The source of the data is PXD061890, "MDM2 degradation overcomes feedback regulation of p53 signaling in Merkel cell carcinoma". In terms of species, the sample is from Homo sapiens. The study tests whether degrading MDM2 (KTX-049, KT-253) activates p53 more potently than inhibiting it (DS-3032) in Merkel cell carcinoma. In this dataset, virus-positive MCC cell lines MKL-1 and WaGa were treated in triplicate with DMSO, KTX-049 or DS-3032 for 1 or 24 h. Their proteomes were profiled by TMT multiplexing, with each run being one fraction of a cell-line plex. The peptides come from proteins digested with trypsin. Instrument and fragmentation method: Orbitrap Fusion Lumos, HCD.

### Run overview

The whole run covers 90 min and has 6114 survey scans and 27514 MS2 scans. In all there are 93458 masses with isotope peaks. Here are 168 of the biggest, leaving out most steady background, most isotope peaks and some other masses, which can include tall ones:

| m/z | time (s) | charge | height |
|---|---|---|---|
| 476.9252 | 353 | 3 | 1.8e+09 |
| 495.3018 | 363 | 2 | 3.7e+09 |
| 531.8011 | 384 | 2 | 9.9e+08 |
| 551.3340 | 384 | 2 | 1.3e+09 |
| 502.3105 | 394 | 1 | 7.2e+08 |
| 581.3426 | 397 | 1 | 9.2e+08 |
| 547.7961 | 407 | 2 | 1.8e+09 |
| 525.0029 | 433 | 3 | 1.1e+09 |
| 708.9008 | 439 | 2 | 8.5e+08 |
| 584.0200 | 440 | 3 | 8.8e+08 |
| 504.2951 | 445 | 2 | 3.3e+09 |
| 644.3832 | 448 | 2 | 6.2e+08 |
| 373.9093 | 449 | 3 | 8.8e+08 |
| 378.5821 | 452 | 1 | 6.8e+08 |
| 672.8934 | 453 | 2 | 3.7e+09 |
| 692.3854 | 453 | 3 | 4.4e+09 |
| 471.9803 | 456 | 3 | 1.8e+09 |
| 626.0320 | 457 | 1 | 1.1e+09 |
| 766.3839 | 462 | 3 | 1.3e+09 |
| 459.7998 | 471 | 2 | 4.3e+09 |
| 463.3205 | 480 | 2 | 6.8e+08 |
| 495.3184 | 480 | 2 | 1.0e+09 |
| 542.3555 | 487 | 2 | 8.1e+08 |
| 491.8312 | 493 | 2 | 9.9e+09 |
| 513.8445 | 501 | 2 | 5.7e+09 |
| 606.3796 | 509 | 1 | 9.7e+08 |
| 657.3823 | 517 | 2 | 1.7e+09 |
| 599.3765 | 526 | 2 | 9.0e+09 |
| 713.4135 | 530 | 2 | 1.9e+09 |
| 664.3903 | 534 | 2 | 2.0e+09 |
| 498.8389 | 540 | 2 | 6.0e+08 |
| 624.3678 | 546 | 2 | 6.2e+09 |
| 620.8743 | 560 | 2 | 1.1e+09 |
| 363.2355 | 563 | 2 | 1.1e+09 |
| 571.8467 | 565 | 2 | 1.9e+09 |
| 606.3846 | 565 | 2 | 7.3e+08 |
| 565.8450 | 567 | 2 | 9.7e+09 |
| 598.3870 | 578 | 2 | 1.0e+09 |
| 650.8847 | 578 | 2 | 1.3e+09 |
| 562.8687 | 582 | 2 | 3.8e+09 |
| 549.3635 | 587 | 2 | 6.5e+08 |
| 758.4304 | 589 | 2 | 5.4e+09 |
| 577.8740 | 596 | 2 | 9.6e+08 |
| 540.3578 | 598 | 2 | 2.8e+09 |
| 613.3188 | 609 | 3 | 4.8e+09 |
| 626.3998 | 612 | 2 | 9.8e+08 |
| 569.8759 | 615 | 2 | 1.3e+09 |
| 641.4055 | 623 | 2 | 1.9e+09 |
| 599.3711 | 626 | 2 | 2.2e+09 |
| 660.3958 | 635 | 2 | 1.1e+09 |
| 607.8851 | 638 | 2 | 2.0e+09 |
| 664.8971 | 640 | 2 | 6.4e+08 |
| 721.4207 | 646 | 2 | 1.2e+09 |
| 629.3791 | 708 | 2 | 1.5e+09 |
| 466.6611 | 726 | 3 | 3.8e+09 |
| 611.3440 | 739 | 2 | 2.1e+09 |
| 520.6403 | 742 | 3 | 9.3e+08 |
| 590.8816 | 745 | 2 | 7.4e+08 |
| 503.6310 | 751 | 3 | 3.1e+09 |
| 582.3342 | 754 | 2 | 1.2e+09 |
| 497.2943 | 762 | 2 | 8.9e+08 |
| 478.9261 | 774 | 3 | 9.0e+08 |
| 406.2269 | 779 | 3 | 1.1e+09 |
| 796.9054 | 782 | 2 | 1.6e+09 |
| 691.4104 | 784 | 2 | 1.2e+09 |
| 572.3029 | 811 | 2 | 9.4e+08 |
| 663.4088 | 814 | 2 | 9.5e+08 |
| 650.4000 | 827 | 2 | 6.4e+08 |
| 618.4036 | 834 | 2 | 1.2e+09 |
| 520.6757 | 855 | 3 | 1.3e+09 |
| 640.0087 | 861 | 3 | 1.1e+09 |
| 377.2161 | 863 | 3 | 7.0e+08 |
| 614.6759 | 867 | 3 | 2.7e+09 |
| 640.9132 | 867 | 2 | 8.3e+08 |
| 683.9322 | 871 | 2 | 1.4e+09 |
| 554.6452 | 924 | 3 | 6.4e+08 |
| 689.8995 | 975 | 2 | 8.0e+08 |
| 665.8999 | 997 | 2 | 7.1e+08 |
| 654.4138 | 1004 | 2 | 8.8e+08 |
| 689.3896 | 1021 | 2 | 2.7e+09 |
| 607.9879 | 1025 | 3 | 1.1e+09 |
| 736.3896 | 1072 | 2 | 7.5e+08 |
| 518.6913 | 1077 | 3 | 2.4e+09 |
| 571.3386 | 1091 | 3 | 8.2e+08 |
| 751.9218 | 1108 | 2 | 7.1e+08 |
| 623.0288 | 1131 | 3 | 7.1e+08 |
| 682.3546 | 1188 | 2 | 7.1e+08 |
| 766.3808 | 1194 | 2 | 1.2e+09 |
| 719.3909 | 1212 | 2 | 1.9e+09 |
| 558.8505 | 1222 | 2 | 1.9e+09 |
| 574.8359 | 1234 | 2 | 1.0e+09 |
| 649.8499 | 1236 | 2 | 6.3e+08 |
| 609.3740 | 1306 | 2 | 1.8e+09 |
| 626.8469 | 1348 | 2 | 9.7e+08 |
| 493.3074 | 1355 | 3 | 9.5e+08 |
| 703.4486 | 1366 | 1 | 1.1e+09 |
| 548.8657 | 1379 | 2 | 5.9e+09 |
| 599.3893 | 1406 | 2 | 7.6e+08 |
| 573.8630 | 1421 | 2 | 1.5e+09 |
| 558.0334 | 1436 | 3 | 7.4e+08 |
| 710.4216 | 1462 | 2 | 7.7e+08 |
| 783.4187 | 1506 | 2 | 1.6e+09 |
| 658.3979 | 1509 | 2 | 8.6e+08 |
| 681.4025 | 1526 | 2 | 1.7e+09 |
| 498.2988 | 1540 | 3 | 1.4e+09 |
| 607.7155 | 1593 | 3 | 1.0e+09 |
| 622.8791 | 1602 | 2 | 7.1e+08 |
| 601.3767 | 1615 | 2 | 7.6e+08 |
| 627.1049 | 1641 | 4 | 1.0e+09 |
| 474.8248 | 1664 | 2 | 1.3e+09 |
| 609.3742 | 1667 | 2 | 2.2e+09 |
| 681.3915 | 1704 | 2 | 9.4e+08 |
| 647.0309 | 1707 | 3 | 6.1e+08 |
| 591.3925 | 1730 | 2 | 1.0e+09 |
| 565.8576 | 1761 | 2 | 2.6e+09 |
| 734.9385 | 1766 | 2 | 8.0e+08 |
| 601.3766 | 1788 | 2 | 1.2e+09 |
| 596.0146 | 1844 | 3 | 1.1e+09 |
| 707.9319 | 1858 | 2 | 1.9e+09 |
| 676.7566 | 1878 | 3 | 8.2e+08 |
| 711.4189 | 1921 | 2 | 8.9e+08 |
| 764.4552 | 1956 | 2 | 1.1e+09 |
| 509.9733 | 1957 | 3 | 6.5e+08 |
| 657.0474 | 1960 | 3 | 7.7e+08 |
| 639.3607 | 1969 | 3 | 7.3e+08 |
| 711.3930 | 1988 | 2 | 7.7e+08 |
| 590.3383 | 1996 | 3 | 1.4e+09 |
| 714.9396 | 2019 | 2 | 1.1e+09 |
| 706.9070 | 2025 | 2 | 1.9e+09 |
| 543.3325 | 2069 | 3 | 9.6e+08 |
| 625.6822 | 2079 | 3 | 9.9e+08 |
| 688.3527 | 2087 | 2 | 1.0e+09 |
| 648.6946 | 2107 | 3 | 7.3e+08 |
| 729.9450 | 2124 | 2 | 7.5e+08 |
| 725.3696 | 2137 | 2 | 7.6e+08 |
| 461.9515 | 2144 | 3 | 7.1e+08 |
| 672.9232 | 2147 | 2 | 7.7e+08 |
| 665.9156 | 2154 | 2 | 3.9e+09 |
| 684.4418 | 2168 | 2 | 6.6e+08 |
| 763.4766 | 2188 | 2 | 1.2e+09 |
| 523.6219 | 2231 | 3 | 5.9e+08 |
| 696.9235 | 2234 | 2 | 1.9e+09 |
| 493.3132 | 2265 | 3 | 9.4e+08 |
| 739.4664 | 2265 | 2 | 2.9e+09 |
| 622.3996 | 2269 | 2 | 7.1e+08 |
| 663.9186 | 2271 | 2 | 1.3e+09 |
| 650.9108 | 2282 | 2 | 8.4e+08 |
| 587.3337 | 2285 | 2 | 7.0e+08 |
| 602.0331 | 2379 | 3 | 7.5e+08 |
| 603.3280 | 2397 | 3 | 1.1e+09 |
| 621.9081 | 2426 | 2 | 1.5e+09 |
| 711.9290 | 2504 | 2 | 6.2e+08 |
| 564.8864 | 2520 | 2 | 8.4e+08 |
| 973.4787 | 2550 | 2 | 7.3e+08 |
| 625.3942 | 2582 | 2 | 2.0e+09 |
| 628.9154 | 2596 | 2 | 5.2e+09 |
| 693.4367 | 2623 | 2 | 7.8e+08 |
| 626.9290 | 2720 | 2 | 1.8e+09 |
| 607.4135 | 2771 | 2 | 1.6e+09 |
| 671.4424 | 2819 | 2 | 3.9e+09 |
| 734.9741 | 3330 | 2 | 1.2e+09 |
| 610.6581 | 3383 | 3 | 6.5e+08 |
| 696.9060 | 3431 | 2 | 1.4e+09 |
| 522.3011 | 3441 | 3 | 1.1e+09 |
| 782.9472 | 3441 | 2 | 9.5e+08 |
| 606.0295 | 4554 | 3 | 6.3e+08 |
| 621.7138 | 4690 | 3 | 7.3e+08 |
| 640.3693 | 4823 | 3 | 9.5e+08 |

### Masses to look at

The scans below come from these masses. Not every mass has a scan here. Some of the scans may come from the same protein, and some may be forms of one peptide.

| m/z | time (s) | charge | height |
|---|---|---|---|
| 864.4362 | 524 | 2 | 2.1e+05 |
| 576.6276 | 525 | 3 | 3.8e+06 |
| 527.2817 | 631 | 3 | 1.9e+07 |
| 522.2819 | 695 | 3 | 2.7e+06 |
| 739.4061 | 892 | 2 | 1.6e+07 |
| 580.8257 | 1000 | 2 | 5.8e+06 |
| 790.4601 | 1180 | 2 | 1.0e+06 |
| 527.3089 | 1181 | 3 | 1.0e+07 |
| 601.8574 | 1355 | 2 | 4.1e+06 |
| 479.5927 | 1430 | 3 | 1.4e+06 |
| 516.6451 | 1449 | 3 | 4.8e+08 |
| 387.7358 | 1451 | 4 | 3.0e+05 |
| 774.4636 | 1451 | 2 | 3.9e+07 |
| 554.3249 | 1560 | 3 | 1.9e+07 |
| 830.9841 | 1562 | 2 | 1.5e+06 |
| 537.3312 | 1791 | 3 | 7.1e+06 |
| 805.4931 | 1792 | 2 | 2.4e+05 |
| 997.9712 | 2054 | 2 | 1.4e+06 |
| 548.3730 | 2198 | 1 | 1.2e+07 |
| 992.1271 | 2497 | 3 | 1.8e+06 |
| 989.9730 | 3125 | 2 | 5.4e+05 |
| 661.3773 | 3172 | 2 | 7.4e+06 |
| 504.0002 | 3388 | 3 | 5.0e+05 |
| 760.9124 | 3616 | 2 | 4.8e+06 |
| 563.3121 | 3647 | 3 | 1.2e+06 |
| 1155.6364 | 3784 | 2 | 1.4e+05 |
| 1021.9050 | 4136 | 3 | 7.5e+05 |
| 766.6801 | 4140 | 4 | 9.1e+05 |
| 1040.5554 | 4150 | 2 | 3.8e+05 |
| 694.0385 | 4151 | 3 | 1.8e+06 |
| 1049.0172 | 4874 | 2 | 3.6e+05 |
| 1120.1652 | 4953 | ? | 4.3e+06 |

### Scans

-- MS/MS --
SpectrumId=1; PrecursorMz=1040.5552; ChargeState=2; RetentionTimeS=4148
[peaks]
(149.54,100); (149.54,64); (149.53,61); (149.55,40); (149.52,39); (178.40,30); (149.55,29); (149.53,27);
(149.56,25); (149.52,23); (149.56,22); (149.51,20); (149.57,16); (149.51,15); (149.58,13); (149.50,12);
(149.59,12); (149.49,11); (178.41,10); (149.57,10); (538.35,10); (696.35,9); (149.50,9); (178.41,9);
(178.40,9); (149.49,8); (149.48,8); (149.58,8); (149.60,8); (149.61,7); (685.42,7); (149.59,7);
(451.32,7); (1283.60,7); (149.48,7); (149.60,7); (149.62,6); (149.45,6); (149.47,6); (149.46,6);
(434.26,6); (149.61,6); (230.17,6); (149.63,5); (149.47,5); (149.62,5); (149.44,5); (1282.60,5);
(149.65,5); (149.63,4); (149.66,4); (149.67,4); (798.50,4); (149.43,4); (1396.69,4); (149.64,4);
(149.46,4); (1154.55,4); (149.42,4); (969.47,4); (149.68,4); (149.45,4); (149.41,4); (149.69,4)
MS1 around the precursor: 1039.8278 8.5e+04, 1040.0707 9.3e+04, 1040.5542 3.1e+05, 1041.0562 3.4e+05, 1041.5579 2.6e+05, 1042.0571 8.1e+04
Peak annotations: y1+ +K(+304.21) 451.32, y2+ +S 538.35, y3+ +F 685.42, y4+ +L 798.50, b1+ +(+304.21)-E 434.26, b3+ +FD 696.35, b7+ 1154.55, b8+ +Q 1282.60, b8+ isotope 1283.60
Best match: (+304.21)-EFDTNGWQLFSK(+304.21) (0.90)

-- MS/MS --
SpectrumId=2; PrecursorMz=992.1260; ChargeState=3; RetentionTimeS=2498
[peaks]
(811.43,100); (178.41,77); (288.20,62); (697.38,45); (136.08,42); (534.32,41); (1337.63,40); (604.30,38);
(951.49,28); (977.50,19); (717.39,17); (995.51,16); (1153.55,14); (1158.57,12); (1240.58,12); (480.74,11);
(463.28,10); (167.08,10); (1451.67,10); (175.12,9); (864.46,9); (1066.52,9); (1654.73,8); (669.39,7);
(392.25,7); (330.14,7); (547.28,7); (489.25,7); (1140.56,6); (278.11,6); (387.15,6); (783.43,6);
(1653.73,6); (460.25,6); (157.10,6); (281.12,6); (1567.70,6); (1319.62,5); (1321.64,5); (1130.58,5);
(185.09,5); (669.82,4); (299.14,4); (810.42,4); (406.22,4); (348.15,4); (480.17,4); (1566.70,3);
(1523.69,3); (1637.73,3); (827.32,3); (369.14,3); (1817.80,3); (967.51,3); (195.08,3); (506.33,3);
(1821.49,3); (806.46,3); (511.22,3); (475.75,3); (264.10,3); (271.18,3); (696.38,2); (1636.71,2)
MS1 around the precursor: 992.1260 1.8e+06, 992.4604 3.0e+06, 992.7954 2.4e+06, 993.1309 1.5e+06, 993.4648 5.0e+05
Peak annotations: y1+ +R 175.12, y2+ +L 288.20, y4+ +GD 460.25, y5+ +S 547.28, y6+ +G 604.30, y7+ +L 717.39, y8+ +F 864.46, y9+ +S 951.49, y10+ +D 1066.52, y11+ +S 1153.55, y12+ +S 1240.58, y13+ +P 1337.63, y14+ +N 1451.67, y15+ +D 1566.70, y16+ +S 1653.73, b1+ +(+304.21)-S 392.25, b2+ +A 463.28, b3+ +A 534.32, b4+ +Y 697.38, b5+ +N 811.43, b7+ +PS 995.51, b8+ +Y 1158.57, b9+ +Y 1321.64, b11+ +SD 1523.69, b12+ +N 1637.73, y2-NH3+ 271.18, y13-H2O+ 1319.62, y16-NH3+ 1636.71, b7-H2O+ 977.50, b8-H2O+ 1140.56, a3+ 506.33, a4+ 669.39, a5+ 783.43, a7+ 967.51, a8+ 1130.58, internal PS-CO 157.10, internal PS-H2O 167.08, internal PS 185.09, internal YN 278.11, internal PSY-H2O 330.14, internal PSY 348.15, internal PSSD 387.15, internal YSDN 480.17, internal PSYY 511.22, imm. Y 136.08, y15+ isotope 1567.70, y16+ isotope 1654.73
Best match: (+304.21)-SAAYNPSYYSDNPSSDSFLGSGDLR (0.99)

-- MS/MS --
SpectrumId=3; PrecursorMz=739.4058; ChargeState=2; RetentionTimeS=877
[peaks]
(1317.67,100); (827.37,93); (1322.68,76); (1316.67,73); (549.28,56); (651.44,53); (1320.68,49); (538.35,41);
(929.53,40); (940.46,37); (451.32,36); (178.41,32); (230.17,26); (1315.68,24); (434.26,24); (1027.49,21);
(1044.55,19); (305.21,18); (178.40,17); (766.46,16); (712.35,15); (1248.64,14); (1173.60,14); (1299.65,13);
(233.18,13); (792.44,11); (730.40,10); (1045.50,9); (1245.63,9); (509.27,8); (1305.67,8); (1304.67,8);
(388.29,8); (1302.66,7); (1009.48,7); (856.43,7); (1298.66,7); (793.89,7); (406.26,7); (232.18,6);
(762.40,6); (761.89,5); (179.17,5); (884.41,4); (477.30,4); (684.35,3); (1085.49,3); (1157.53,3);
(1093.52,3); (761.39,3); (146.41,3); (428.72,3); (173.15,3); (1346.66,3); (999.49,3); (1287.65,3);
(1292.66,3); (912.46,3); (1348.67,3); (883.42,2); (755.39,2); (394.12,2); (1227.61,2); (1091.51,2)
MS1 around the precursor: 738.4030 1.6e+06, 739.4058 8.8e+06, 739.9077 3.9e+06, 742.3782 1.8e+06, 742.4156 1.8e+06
Peak annotations: y1+ +K(+304.21) 451.32, y2+ +S 538.35, y3+ +L 651.44, y4+ +D 766.46, y5+ +Y 929.53, y6+ +D 1044.55, b1+ +(+304.21)-E 434.26, b2+ +D 549.28, b3+ +Y 712.35, b4+ +D 827.37, b5+ +L 940.46, b6+ +S 1027.49, b6-H2O+ 1009.48, a1+ 406.26, a3+ 684.35, a5+ 912.46, a6+ 999.49, parent-H2O++ 730.40, internal DYD 394.12, intact tag 305.21
Best match: (+304.21)-EDYDLSK(+304.21) (0.99)

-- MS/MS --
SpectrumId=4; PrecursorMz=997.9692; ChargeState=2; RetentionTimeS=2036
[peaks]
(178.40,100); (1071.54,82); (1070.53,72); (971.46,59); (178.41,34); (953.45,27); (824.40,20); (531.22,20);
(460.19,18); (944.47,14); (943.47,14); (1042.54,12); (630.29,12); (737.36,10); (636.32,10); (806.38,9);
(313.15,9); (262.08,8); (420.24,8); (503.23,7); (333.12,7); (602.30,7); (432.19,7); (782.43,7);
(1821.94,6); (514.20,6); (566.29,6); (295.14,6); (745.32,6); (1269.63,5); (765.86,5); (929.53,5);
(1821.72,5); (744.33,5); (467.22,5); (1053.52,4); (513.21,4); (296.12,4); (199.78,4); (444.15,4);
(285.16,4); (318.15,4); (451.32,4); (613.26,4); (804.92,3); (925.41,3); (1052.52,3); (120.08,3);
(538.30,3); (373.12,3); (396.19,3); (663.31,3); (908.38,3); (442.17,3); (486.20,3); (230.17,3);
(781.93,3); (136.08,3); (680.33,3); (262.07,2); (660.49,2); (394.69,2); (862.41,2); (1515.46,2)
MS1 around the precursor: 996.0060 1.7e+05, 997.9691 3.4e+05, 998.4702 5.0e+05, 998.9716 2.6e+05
Peak annotations: y2+ +NY 296.12, y5+ +M(+15.99)AV 613.26, y8+ +PTN 925.41, b1+ +(+304.21)-D 420.24, b3+ +SE 636.32, b4+ +T 737.36, b5+ +S 824.40, b6+ +F 971.46, b7+ +V 1070.53, y6-CH4SO+ 663.31, y8-NH3+ 908.38, b5-H2O+ 806.38, b6-H2O+ 953.45, b7-H2O+ 1052.52, a6+ 943.47, a7+ 1042.54, internal AVN 285.16, internal PTN-H2O 295.14, internal PTN 313.15, internal M(+15.99)AV 318.15, internal NM(+15.99)A 333.12, internal NM(+15.99)AV 432.19, internal PTNM(+15.99) 460.19, internal PTNM(+15.99)A 531.22, internal PTNM(+15.99)AV 630.29, imm. F 120.08, imm. Y 136.08, a6+ isotope 944.47, b7+ isotope 1071.54
Best match: (+304.21)-DSETSFVPTNM(+15.99)AVNY (0.99)

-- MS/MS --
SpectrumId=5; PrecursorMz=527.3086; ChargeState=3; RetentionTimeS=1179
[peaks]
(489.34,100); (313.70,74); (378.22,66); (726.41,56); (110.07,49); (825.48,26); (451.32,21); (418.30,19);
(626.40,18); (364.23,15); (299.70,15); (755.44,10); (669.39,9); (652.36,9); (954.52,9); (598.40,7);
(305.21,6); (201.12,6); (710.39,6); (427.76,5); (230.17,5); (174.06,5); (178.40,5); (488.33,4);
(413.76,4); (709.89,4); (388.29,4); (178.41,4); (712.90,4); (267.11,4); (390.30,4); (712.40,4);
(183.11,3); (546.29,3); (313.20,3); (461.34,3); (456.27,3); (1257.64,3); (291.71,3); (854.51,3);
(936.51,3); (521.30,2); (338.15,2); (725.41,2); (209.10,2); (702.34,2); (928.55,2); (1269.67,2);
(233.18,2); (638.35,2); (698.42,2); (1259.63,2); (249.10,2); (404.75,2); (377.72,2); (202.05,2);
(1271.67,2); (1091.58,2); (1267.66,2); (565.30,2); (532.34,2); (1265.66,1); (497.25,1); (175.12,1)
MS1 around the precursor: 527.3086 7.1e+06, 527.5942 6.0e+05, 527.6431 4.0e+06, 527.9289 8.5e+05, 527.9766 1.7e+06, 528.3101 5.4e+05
Peak annotations: y1+ +K(+304.21) 451.32, y2+ +W(+31.99) 669.39, y3+ +G 726.41, y4+ +V 825.48, y5+ +E 954.52, y6+ +H 1091.58, y6++ 546.29, b1+ +(+304.21)-L 418.30, b2+ +A 489.34, b3+ +H 626.40, b3++ 313.70, b4+ +E 755.44, b4++ 378.22, b5+ +V 854.51, b5++ 427.76, b6++ +G 456.27, b7++ +W(+31.99) 565.30, y2-NH3+ 652.36, y5-H2O+ 936.51, a1+ 390.30, a2+ 461.34, a3+ 598.40, parent-H2O+++ 521.30, internal AH 209.10, internal HE-H2O 249.10, internal HE 267.11, internal AHE 338.15, imm. H 110.07, intact tag 305.21
Best match: (+304.21)-LAHEVGW(+31.99)K(+304.21) (0.90)

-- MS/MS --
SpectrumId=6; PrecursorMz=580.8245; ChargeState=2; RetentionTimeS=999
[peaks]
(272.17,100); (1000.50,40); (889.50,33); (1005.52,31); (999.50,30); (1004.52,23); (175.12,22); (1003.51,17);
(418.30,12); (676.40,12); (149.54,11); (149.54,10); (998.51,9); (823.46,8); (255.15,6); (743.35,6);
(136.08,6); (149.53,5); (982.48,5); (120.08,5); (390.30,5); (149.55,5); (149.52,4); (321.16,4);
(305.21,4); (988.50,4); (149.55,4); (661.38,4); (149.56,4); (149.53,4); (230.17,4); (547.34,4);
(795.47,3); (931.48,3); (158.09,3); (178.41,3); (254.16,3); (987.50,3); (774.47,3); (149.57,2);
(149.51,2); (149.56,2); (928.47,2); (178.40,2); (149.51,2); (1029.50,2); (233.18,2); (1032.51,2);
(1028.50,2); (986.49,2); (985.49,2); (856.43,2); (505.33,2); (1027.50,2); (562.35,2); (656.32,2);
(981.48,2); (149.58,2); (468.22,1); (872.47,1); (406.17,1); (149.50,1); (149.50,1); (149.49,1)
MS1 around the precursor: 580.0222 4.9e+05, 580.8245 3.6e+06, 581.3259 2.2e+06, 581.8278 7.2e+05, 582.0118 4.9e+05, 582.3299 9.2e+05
Peak annotations: y1+ +R 175.12, y5+ 656.32, y6+ +S 743.35, b1+ +(+304.21)-I 418.30, b2+ +S 505.33, b3+ +G 562.35, b4+ +N 676.40, b5+ +F 823.46, y1-NH3+ 158.09, y2-NH3+ 321.16, y3-NH3+ 468.22, a1+ 390.30, a5+ 795.47, imm. F 120.08, imm. Y 136.08, intact tag 305.21
Best match: (+304.21)-ISGNFYR (0.99)

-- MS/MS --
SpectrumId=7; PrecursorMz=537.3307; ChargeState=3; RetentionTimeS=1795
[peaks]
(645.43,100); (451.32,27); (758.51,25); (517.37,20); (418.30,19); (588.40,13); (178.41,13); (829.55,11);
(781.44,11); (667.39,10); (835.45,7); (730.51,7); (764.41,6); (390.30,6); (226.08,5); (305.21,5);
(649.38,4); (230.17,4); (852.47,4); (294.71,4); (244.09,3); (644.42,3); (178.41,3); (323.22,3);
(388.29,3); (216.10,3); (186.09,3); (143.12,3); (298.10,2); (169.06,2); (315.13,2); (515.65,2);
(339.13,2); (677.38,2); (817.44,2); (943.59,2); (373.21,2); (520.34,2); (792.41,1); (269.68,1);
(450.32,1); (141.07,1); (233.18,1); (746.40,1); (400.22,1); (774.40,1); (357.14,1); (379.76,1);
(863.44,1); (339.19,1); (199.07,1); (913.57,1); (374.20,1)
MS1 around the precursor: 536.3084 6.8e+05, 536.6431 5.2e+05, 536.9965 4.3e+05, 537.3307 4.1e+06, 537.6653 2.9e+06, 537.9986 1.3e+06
Peak annotations: y1+ +K(+304.21) 451.32, y2++ +S 269.68, y3+ +E 667.39, y4+ +N 781.44, y5+ +A 852.47, b1+ +(+304.21)-I 418.30, b2+ +V 517.37, b3+ +A 588.40, b4+ +G 645.43, b5+ +I 758.51, b6+ +A 829.55, b7+ +N 943.59, y2-H2O+ 520.34, y3-H2O+ 649.38, y4-NH3+ 764.41, y5-NH3+ 835.45, a1+ 390.30, a5+ 730.51, internal AN 186.09, internal NE-CO 216.10, internal NE-H2O 226.08, internal NE 244.09, internal ANE 315.13, intact tag 305.21
Best match: (+304.21)-IVAGIANESK(+304.21) (0.99)

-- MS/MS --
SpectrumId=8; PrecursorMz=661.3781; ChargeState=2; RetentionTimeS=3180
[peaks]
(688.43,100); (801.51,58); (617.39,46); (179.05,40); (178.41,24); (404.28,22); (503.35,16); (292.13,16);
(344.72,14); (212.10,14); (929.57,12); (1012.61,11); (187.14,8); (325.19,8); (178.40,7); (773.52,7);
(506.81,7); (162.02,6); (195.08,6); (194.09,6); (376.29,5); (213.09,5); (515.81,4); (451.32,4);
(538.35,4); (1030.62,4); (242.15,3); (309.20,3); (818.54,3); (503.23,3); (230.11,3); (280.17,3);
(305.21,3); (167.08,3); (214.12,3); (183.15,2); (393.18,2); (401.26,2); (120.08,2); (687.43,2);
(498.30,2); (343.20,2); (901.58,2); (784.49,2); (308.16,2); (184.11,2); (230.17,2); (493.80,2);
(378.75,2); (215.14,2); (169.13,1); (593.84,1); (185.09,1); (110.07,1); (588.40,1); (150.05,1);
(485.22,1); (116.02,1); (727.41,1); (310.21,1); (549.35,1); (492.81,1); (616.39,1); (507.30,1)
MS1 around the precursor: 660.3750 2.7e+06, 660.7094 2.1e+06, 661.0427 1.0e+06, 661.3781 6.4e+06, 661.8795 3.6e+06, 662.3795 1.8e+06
Peak annotations: y1+ +C(+57.02) 179.05, y2+ +L 292.13, y3+ +T 393.18, b1+ +(+304.21)-V 404.28, b2+ +V 503.35, b3+ +N 617.39, b4+ +A 688.43, b5+ +L 801.51, b6+ +Q 929.57, b7+ +T 1030.62, y4-H2O+ 503.23, b5-NH3+ 784.49, b7-H2O+ 1012.61, a1+ 376.29, a5+ 773.52, a6+ 901.58, internal TL-CO 187.14, internal QT-H2O 212.10, internal VN 214.12, internal TL 215.14, internal QT 230.11, internal LQ 242.15, internal LQT-H2O 325.19, internal LQT 343.20, intact tag 305.21
Best match: (+304.21)-VVNALQTLC(+57.02) (0.99)

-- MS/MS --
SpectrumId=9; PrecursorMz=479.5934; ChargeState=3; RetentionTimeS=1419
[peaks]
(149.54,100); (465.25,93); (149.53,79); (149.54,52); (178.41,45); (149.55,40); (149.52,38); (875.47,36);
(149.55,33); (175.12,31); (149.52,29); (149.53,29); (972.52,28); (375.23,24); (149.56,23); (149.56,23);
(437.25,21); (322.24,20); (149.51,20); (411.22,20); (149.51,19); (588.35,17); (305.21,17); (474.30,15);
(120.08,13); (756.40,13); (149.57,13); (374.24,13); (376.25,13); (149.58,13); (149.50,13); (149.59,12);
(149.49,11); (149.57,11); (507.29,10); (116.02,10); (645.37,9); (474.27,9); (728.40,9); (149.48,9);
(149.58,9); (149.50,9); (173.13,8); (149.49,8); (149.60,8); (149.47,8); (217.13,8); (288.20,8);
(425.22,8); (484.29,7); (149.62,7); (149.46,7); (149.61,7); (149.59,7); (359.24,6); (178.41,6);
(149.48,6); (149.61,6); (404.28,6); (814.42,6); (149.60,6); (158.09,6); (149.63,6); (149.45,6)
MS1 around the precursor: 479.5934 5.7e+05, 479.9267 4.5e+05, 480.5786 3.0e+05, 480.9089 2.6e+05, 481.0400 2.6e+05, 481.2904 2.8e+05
Peak annotations: y1+ +R 175.12, y2+ +I 288.20, y3+ +S 375.23, y4+ +V 474.30, y5+ +N 588.35, y6+ +G 645.37, y7+ +T(-18.01) 728.40, y8+ +F 875.47, y9+ +P 972.52, b1+ +(+304.21)-C(+57.02) 465.25, y1-NH3+ 158.09, a1+ 437.25, imm. F 120.08, intact tag 305.21
Best match: (+304.21)-C(+57.02)PFT(-18.01)GNVSIR (0.90)

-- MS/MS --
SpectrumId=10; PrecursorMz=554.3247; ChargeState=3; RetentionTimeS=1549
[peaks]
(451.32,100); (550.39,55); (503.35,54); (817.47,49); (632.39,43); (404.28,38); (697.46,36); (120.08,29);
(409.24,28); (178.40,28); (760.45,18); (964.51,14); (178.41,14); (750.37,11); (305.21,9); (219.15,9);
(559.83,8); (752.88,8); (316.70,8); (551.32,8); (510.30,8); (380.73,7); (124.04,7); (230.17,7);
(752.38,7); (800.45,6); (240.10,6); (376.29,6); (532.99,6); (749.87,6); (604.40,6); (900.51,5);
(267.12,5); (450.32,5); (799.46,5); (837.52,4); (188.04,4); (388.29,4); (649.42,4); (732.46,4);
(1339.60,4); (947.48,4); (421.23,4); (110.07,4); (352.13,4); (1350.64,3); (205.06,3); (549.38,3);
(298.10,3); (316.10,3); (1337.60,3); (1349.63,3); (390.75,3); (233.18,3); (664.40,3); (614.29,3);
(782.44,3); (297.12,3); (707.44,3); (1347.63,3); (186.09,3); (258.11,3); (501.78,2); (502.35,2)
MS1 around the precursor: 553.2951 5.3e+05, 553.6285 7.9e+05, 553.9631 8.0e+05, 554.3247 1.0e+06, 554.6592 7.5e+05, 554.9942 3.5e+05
Peak annotations: y1+ +K(+304.21) 451.32, y2+ +V 550.39, y3+ +F 697.46, b1+ +(+304.21)-V 404.28, b2+ +V 503.35, b3+ +E 632.39, b4+ +Q 760.45, b5+ +G 817.47, b6+ +M(+15.99) 964.51, y5-CH4SO+ 837.52, b5-H2O+ 799.46, b5-NH3+ 800.45, b6-CH4SO+ 900.51, b6-NH3+ 947.48, a1+ 376.29, a3+ 604.40, a4+ 732.46, parent-CH4SO+++ 532.99, internal QG 186.09, internal GM(+15.99) 205.06, internal EQ-H2O 240.10, internal EQ 258.11, internal GM(+15.99)F 352.13, imm. F 120.08, intact tag 305.21
Best match: (+304.21)-VVEQGM(+15.99)FVK(+304.21) (0.99)

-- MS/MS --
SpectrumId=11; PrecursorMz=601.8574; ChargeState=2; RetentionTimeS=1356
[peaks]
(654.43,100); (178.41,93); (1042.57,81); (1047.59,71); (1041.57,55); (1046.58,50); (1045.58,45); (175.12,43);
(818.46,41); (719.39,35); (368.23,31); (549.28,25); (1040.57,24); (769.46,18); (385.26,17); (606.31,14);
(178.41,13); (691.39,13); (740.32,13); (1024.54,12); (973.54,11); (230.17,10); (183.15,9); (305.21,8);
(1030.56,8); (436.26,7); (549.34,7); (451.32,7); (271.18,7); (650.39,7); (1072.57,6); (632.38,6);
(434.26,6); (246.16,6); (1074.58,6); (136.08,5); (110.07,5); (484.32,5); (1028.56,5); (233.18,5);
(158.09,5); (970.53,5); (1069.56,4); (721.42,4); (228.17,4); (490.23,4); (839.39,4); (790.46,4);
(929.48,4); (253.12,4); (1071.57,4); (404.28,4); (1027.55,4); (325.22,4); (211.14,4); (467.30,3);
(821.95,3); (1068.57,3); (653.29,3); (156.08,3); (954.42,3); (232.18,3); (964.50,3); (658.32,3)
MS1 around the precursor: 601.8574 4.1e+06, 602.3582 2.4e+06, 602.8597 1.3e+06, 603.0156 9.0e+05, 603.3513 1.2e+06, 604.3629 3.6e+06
Peak annotations: y1+ +R 175.12, y3+ +PL 385.26, y4+ +V 484.32, y6+ +GI 654.43, y7+ +D 769.46, b1+ +(+304.21)-E 434.26, b2+ +D 549.28, b3+ +G 606.31, b4+ +I 719.39, b5+ +V 818.46, y1-NH3+ 158.09, y2-NH3+ 271.18, y3-NH3+ 368.23, y4-NH3+ 467.30, a4+ 691.39, a5+ 790.46, intact tag 305.21
Best match: (+304.21)-EDGIVPLR (0.99)

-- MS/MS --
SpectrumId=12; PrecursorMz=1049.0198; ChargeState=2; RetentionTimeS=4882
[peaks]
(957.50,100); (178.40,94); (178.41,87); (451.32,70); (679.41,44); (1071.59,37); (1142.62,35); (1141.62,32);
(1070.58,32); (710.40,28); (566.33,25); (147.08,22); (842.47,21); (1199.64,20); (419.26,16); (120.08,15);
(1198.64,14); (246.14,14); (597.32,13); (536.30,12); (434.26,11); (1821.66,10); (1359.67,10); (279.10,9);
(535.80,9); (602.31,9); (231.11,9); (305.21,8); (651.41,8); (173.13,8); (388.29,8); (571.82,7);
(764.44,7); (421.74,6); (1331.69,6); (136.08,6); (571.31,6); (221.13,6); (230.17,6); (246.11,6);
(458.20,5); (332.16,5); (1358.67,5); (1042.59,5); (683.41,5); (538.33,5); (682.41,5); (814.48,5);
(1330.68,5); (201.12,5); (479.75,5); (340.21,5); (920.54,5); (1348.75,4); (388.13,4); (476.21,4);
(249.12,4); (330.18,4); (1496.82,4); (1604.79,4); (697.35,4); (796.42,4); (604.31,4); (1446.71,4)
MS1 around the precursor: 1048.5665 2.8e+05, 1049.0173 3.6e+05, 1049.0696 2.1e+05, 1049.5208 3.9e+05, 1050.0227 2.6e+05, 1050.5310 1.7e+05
Peak annotations: y1+ +Q 147.08, y2+ +V 246.14, b1+ +(+304.21)-N 419.26, b2+ +F 566.33, b3+ +L 679.41, b4+ +Y 842.47, b5+ +D 957.50, b6+ +I 1070.58, b7+ +A 1141.62, b8+ +G 1198.64, b9+ +C(+57.02) 1358.67, a2+ 538.33, a3+ 651.41, a4+ 814.48, a6+ 1042.59, a9+ 1330.68, internal SGT 246.11, imm. F 120.08, imm. Y 136.08, intact tag 305.21, b6+ isotope 1071.59, b7+ isotope 1142.62, b8+ isotope 1199.64, a9+ isotope 1331.69
Best match: (+304.21)-NFLYDIAGC(+57.02)SGTFTVQ (0.99)

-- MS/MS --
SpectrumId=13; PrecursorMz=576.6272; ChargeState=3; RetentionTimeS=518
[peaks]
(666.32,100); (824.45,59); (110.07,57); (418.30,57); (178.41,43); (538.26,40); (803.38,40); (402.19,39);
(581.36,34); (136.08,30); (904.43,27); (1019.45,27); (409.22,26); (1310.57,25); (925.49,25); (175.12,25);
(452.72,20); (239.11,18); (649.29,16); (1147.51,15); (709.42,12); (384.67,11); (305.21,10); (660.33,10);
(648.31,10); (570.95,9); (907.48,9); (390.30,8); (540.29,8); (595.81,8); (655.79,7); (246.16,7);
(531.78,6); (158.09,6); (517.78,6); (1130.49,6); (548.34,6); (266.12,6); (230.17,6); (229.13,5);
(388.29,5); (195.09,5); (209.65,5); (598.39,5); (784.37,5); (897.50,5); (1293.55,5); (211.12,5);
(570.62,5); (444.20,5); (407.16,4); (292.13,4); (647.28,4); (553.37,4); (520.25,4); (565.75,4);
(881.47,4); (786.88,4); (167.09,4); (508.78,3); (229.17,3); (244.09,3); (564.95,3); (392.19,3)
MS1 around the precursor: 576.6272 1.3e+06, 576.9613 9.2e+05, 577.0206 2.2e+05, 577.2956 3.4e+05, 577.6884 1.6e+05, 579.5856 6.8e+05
Peak annotations: y1+ +R 175.12, y2+ +A 246.16, y3+ +Y 409.22, y4+ +E 538.26, y5+ +Q 666.32, y6+ +H 803.38, y6++ 402.19, y7+ +T 904.43, y7++ 452.72, y8+ +D 1019.45, y9+ +Q 1147.51, y10+ +Y 1310.57, y10++ 655.79, b1+ +(+304.21)-L 418.30, b2+ +Y 581.36, b3+ +Q 709.42, b4+ +D 824.45, b5+ +T 925.49, b6++ +H 531.78, b7++ +Q 595.81, b8++ +E 660.33, y1-NH3+ 158.09, y2-NH3+ 229.13, y3-NH3+ 392.19, y4-H2O+ 520.25, y5-H2O+ 648.31, y5-NH3+ 649.29, y7-NH3++ 444.20, y9-NH3+ 1130.49, y9-NH3++ 565.75, y10-NH3+ 1293.55, y10-NH3++ 647.28, b5-H2O+ 907.48, a1+ 390.30, a2+ 553.37, a5+ 897.50, parent-H2O+++ 570.62, parent-NH3+++ 570.95, internal TH-CO 211.12, internal TH 239.11, internal QD 244.09, internal HQ 266.12, internal YQ 292.13, internal YQD 407.16, imm. H 110.07, imm. Y 136.08, intact tag 305.21
Best match: (+304.21)-LYQDTHQEYAR (0.99)

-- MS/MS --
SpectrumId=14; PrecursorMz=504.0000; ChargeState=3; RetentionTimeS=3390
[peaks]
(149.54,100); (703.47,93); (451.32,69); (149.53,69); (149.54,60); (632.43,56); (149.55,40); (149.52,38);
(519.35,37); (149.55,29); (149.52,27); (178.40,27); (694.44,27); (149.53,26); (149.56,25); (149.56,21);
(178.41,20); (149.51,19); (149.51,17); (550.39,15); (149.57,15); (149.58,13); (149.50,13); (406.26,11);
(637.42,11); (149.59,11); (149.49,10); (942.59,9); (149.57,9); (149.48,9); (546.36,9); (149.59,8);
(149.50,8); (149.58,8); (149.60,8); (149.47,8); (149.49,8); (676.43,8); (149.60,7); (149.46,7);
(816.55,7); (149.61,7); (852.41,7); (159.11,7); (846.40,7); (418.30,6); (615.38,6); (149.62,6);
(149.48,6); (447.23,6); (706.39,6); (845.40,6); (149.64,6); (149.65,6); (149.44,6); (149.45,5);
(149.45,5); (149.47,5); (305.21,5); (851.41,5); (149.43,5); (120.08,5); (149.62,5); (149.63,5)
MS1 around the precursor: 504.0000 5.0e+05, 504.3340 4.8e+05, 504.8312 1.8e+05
Peak annotations: y1+ +K(+304.21) 451.32, y2+ +V 550.39, y3+ +S 637.42, y4+ +G 694.44, b1+ +(+304.21)-T 406.26, b2+ +L 519.35, b3+ +L 632.43, b4+ +A 703.47, b5+ +L 816.55, y4-H2O+ 676.43, b7-H2O+ 942.59, intact tag 305.21
Best match: (+304.21)-TLLALGSVK(+304.21) (0.99)

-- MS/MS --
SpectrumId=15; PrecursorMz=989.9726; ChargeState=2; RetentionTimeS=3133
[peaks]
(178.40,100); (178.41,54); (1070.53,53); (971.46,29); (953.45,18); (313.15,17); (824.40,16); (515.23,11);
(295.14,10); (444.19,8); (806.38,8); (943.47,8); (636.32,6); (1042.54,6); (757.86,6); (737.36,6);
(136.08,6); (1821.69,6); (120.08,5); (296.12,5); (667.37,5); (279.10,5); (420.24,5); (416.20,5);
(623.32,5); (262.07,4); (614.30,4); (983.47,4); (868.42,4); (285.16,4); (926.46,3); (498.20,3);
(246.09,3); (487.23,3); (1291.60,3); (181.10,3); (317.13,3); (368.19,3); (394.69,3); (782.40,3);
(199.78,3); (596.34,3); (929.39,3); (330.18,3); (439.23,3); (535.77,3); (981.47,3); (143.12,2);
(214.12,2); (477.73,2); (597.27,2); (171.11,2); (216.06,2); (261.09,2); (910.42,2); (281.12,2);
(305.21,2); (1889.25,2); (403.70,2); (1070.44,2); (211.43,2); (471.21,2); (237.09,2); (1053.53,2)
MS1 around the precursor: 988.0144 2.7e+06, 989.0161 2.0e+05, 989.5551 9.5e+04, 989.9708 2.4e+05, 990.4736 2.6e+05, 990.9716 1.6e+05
Compared with scan 4, the neutral mass is about 15.99 Da lighter. Recurring here: scan 4's b1+, b3+, b4+, b5+, b6+, b7+ and y2+. Shifted by that mass: that scan's y5+ to 597.27.
Peak annotations: y2+ +NY 296.12, y5+ +MAV 597.27, b1+ +(+304.21)-D 420.24, b3+ +SE 636.32, b4+ +T 737.36, b5+ +S 824.40, b6+ +F 971.46, b7+ +V 1070.53, y2-NH3+ 279.10, b5-H2O+ 806.38, b6-H2O+ 953.45, a6+ 943.47, a7+ 1042.54, parent-NH3++ 981.47, internal AVN 285.16, internal PTN-H2O 295.14, internal PTN 313.15, internal NMA 317.13, internal NMAV 416.20, internal PTNM 444.19, internal PTNMA 515.23, internal PTNMAV 614.30, imm. F 120.08, imm. Y 136.08, intact tag 305.21
Best match: (+304.21)-DSETSFVPTNMAVNY (0.99)

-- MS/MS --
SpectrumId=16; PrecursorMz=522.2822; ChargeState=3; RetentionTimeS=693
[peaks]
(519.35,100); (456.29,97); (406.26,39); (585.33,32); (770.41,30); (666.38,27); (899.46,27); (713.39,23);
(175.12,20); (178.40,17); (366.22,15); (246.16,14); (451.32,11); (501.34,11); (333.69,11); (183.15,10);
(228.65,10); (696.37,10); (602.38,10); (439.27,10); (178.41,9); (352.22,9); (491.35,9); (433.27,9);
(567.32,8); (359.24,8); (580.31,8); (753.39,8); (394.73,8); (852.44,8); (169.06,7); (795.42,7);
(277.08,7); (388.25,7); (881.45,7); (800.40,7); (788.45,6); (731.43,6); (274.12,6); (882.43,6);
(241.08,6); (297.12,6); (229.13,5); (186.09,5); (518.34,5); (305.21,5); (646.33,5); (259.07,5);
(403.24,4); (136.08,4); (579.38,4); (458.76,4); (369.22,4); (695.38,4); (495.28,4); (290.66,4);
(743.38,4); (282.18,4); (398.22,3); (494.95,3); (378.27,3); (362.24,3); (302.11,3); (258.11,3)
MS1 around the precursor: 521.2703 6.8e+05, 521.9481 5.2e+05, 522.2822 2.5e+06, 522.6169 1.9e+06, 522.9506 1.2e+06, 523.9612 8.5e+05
Peak annotations: y1+ +R 175.12, y2+ +A 246.16, y3+ +I 359.24, y4+ +P 456.29, y4++ 228.65, y5+ +E 585.33, y6+ +Q 713.39, y7+ +G 770.41, y8+ +E 899.46, b1+ +(+304.21)-T 406.26, b2+ +L 519.35, b3+ +M(+15.99) 666.38, b4+ +E 795.42, b5+ +G 852.44, y2-NH3+ 229.13, y4-NH3+ 439.27, y5-H2O+ 567.32, y6-H2O+ 695.38, y6-NH3+ 696.37, y7-NH3+ 753.39, y8-H2O+ 881.45, y8-NH3+ 882.43, b2-H2O+ 501.34, b3-CH4SO+ 602.38, b4-CH4SO+ 731.43, b5-CH4SO+ 788.45, a1+ 378.27, a2+ 491.35, internal GQ 186.09, internal QE 258.11, internal M(+15.99)E-H2O 259.07, internal M(+15.99)E 277.08, internal PIA 282.18, intact tag 305.21
Best match: (+304.21)-TLM(+15.99)EGQEPIAR (0.99)

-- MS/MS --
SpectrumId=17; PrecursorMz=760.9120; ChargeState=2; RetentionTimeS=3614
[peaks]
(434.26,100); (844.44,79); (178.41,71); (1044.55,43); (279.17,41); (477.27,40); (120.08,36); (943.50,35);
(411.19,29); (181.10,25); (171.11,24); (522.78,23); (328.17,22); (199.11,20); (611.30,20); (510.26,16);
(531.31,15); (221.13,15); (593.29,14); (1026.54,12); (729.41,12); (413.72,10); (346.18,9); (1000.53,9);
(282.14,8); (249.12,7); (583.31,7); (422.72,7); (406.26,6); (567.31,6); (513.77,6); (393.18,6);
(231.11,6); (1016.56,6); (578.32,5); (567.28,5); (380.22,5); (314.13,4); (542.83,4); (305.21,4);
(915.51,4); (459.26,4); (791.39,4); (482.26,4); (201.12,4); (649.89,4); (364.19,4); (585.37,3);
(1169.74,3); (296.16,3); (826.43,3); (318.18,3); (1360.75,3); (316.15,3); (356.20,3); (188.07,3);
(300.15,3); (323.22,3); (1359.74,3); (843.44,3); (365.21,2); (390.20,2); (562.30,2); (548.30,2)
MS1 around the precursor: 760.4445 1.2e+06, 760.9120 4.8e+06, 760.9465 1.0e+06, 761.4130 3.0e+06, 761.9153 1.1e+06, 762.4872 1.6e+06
Peak annotations: y2+ +FL 279.17, y3+ +T 380.22, y4+ +P 477.27, y5+ +T 578.32, b1+ +(+304.21)-E 434.26, b2+ +P 531.31, b4+ +PT 729.41, b5+ +D 844.44, b6+ +V 943.50, b7+ +T 1044.55, y4-H2O+ 459.26, b5-H2O+ 826.43, b7-H2O+ 1026.54, a1+ 406.26, a6+ 915.51, a7+ 1016.56, internal PT-CO 171.11, internal PT-H2O 181.10, internal PT 199.11, internal VT 201.12, internal TF-CO 221.13, internal TF-H2O 231.11, internal TF 249.12, internal TPT-H2O 282.14, internal PPT 296.16, internal TPT 300.15, internal PTD 314.13, internal TDV 316.15, internal PTF-H2O 328.17, internal PTF 346.18, internal PPTD 411.19, internal PPTDV 510.26, internal PPTDVT 611.30, imm. F 120.08, intact tag 305.21
Best match: (+304.21)-EPPTDVTPTFL (0.99)

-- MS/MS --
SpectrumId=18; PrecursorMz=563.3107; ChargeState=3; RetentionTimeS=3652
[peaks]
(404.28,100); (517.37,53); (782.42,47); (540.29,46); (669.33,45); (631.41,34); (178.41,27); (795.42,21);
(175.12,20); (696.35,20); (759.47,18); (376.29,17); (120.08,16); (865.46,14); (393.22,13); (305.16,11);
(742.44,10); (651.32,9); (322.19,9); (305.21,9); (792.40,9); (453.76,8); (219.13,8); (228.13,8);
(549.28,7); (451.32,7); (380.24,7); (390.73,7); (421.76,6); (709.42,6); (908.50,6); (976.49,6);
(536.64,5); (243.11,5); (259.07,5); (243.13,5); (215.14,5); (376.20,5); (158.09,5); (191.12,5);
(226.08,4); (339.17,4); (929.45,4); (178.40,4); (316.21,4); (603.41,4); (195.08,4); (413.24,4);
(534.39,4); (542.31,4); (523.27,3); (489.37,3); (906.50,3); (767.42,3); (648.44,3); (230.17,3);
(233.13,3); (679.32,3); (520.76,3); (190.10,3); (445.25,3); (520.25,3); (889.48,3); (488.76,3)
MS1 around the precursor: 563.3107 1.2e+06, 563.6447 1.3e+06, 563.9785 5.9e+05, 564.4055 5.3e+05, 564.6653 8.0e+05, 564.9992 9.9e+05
Peak annotations: y1+ +R 175.12, y2+ +F 322.19, y3+ +A 393.22, y4+ +F 540.29, y5+ +E 669.33, y6+ +L 782.42, y7+ +M(+15.99) 929.45, b1+ +(+304.21)-V 404.28, b2+ +I 517.37, b3+ +N 631.41, b4+ +Q 759.47, b5+ +M(+15.99) 906.50, y1-NH3+ 158.09, y2-NH3+ 305.16, y3-NH3+ 376.20, y4-NH3+ 523.27, y5-H2O+ 651.32, y7-CH4SO+ 865.46, y8-H2O++ 520.25, b4-NH3+ 742.44, b5-NH3+ 889.48, a1+ 376.29, a2+ 489.37, a3+ 603.41, internal LE-CO 215.14, internal IN 228.13, internal NQ 243.11, internal LE 243.13, imm. F 120.08, intact tag 305.21, y8-H2O++ isotope 520.76
Best match: (+304.21)-VINQM(+15.99)LEFAFR (0.99)

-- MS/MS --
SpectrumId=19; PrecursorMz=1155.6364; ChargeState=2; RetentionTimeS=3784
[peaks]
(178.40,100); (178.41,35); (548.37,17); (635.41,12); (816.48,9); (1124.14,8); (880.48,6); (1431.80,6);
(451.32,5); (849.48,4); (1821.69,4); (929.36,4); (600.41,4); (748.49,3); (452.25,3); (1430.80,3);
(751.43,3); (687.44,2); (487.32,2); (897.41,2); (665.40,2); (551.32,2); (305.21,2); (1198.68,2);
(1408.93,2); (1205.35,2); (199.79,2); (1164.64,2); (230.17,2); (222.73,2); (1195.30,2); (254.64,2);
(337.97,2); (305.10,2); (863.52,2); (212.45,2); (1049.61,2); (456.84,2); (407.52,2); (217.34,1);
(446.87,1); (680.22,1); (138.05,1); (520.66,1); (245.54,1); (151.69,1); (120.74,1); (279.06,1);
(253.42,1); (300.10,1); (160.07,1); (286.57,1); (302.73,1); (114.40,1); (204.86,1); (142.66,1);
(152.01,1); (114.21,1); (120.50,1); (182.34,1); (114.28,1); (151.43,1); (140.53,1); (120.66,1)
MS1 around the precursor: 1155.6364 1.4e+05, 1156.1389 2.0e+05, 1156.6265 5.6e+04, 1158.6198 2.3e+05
Peak annotations: y1+ +K(+304.21) 451.32, y2+ +P 548.37, y3+ +S 635.41, y4+ +I 748.49, y5+ +D 863.52, y10+ 1430.80, b1+ +(+304.21)-M(+15.99) 452.25, b2+ +V 551.32, b4+ +IS 751.43, b5+ +E 880.48, b2-CH4SO+ 487.32, b3-CH4SO+ 600.41, b4-CH4SO+ 687.44, b5-CH4SO+ 816.48, intact tag 305.21
Best match: (+304.21)-M(+15.99)VISEPGLNWDISPK(+304.21) (0.99)

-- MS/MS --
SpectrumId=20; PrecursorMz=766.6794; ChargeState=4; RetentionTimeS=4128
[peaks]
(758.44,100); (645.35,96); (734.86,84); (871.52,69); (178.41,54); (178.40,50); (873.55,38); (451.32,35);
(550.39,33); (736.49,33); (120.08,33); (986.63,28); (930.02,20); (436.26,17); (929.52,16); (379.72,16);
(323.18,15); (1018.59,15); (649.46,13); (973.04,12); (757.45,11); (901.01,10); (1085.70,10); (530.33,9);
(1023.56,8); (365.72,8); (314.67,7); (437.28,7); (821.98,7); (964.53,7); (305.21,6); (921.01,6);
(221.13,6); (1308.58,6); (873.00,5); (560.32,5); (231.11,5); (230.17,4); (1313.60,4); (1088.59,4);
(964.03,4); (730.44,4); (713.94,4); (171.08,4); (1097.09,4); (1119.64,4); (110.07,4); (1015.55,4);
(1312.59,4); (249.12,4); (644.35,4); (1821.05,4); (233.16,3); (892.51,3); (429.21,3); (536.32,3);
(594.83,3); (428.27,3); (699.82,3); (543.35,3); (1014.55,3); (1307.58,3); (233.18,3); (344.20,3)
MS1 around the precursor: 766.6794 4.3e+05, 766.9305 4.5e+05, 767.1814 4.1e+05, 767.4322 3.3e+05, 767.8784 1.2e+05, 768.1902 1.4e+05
Peak annotations: y1+ +K(+304.21) 451.32, y2+ +V 550.39, y3+ +V 649.46, y4+ +S 736.49, y5+ +H 873.55, y5++ 437.28, y6+ +I 986.63, y7+ +V 1085.70, y7++ 543.35, y10++ +NNL 713.94, y11++ +S 757.45, y12++ +E 821.98, y14++ +GT 901.01, y15++ +G 929.52, y16++ +S 973.04, y17++ +T 1023.56, y18++ +F 1097.09, b2+ +(+304.21)-PQ 530.33, b3+ +D 645.35, b4+ +I 758.44, b5+ +I 871.52, b6+ +F 1018.59, b7+ +T 1119.64, y5-H2O++ 428.27, y15-NH3++ 921.01, y16-H2O++ 964.03, y16-NH3++ 964.53, y17-H2O++ 1014.55, y18-NH3++ 1088.59, a4+ 730.44, internal FT-CO 221.13, internal FT-H2O 231.11, internal FT 249.12, internal SNNL 429.21, imm. H 110.07, imm. F 120.08, intact tag 305.21, y15++ isotope 930.02
Best match: (+304.21)-PQDIIFTSGGTESNNLVIHSVVK(+304.21) (0.99)

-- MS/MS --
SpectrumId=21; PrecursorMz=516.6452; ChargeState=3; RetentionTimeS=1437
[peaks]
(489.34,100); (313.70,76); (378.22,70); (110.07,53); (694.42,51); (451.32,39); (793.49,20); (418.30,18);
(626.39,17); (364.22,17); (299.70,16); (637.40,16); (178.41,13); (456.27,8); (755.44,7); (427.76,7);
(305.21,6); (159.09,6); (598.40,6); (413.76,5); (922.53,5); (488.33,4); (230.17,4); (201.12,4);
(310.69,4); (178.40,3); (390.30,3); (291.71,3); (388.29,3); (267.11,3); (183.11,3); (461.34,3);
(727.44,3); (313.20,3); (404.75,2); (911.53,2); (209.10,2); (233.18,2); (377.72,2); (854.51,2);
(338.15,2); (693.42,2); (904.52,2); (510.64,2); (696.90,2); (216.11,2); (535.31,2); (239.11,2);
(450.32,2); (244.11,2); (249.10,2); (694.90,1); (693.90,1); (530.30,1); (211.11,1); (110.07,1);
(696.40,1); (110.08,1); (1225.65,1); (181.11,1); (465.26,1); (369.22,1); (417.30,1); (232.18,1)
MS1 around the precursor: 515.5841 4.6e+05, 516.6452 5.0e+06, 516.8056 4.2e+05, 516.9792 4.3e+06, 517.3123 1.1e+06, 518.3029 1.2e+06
Relative to scan 5, the neutral mass is about 31.99 Da lighter. The peaks in common include that scan's b3+, b3++, b4+, b4++, b5+, b5++, b6++ and y1+. Shifted by that mass, divided by the ion's charge: scan 5's y2+ to 637.40, y3+ to 694.42, y4+ to 793.49, y5+ to 922.53, y6++ to 530.30.
Peak annotations: y1+ +K(+304.21) 451.32, y2+ +W 637.40, y3+ +G 694.42, y4+ +V 793.49, y5+ +E 922.53, y6++ +H 530.30, b1+ +(+304.21)-L 418.30, b2+ +A 489.34, b3+ +H 626.39, b3++ 313.70, b4+ +E 755.44, b4++ 378.22, b5+ +V 854.51, b5++ 427.76, b6+ +G 911.53, b6++ 456.27, y2-NH3++ 310.69, y5-H2O+ 904.52, b4-H2O++ 369.22, a1+ 390.30, a2+ 461.34, a3+ 598.40, a4+ 727.44, parent-H2O+++ 510.64, internal AH-CO 181.11, internal AH 209.10, internal GW-CO 216.11, internal HE-CO 239.11, internal GW 244.11, internal HE-H2O 249.10, internal HE 267.11, internal AHE 338.15, imm. H 110.07, imm. W 159.09, intact tag 305.21
Best match: (+304.21)-LAHEVGWK(+304.21) (0.99)

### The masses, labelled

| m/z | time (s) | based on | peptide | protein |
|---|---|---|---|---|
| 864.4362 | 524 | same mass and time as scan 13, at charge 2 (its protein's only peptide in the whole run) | (+304.21)-LYQDTHQEYAR | ICE1 (rests on one peptide) |
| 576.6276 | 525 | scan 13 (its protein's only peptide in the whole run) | (+304.21)-LYQDTHQEYAR | ICE1 (rests on one peptide) |
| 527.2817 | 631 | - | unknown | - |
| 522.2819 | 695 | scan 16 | (+304.21)-TLM(+15.99)EGQEPIAR | USP15 |
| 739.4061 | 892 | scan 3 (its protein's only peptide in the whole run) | (+304.21)-EDYDLSK(+304.21) | SCG3 (rests on one peptide) |
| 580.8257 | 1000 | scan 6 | (+304.21)-ISGNFYR | RPL13A |
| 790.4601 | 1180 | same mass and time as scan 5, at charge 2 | (+304.21)-LAHEVGW(+31.99)K(+304.21) | RPL13A |
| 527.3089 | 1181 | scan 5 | (+304.21)-LAHEVGW(+31.99)K(+304.21) | RPL13A |
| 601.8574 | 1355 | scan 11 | (+304.21)-EDGIVPLR | TXNL1 |
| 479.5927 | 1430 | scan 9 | (+304.21)-C(+57.02)PFT(-18.01)GNVSIR | RPS11 |
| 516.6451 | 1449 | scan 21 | (+304.21)-LAHEVGWK(+304.21) | RPL13A |
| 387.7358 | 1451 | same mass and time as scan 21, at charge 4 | (+304.21)-LAHEVGWK(+304.21) | RPL13A |
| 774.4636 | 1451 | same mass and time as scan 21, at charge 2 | (+304.21)-LAHEVGWK(+304.21) | RPL13A |
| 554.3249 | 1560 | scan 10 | (+304.21)-VVEQGM(+15.99)FVK(+304.21) | USP15 |
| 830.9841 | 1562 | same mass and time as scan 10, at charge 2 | (+304.21)-VVEQGM(+15.99)FVK(+304.21) | USP15 |
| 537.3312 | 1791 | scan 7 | (+304.21)-IVAGIANESK(+304.21) | GMPS |
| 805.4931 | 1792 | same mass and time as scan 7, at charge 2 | (+304.21)-IVAGIANESK(+304.21) | GMPS |
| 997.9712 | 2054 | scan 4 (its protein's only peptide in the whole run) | (+304.21)-DSETSFVPTNM(+15.99)AVNY | C9orf78 (rests on one peptide) |
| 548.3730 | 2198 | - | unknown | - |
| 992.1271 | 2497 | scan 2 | (+304.21)-SAAYNPSYYSDNPSSDSFLGSGDLR | SENP1 |
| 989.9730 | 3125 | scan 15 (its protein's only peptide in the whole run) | (+304.21)-DSETSFVPTNMAVNY | C9orf78 (rests on one peptide) |
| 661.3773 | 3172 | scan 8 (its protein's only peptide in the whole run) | (+304.21)-VVNALQTLC(+57.02) | ARMH3 (rests on one peptide) |
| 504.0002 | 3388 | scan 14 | (+304.21)-TLLALGSVK(+304.21) | ICE2 |
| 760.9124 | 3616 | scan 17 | (+304.21)-EPPTDVTPTFL | GMPS |
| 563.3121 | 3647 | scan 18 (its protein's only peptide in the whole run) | (+304.21)-VINQM(+15.99)LEFAFR | TAF9B (or a close relative) (rests on one peptide) |
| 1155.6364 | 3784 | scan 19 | (+304.21)-M(+15.99)VISEPGLNWDISPK(+304.21) | ICE2 |
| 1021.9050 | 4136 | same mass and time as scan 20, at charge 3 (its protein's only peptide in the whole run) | (+304.21)-PQDIIFTSGGTESNNLVIHSVVK(+304.21) | SCLY (rests on one peptide) |
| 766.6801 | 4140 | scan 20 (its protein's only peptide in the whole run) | (+304.21)-PQDIIFTSGGTESNNLVIHSVVK(+304.21) | SCLY (rests on one peptide) |
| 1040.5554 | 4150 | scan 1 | (+304.21)-EFDTNGWQLFSK(+304.21) | SENP1 |
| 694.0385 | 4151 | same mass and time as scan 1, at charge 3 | (+304.21)-EFDTNGWQLFSK(+304.21) | SENP1 |
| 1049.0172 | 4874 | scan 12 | (+304.21)-NFLYDIAGC(+57.02)SGTFTVQ | GMPS |
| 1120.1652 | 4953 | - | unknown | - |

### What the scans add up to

- Scans 1 and 2: 2 peptides of Sentrin-specific protease 1 (SENP1, Q9P0U3). These scans cover residues 64-88 and 578-589 of its 644 residues.
- Scans 5, 6 and 21: 2 peptides of Large ribosomal subunit protein uL13 (RPL13A, P40429). These scans cover residues 43-49 and 141-148 of its 203 residues.
- Scans 7, 12 and 17: 3 peptides of GMP synthase [glutamine-hydrolyzing] (GMPS, P49915). These scans cover residues 173-182, 205-220 and 570-580 of its 693 residues.
- Scans 10 and 16: 2 peptides of Ubiquitin carboxyl-terminal hydrolase 15 (USP15, Q9Y4E8). These scans cover residues 105-115 and 117-125 of its 981 residues.
- Scans 14 and 19: 2 peptides of Little elongation complex subunit 2 (ICE2, Q659A1). These scans cover residues 5-19 and 218-226 of its 982 residues.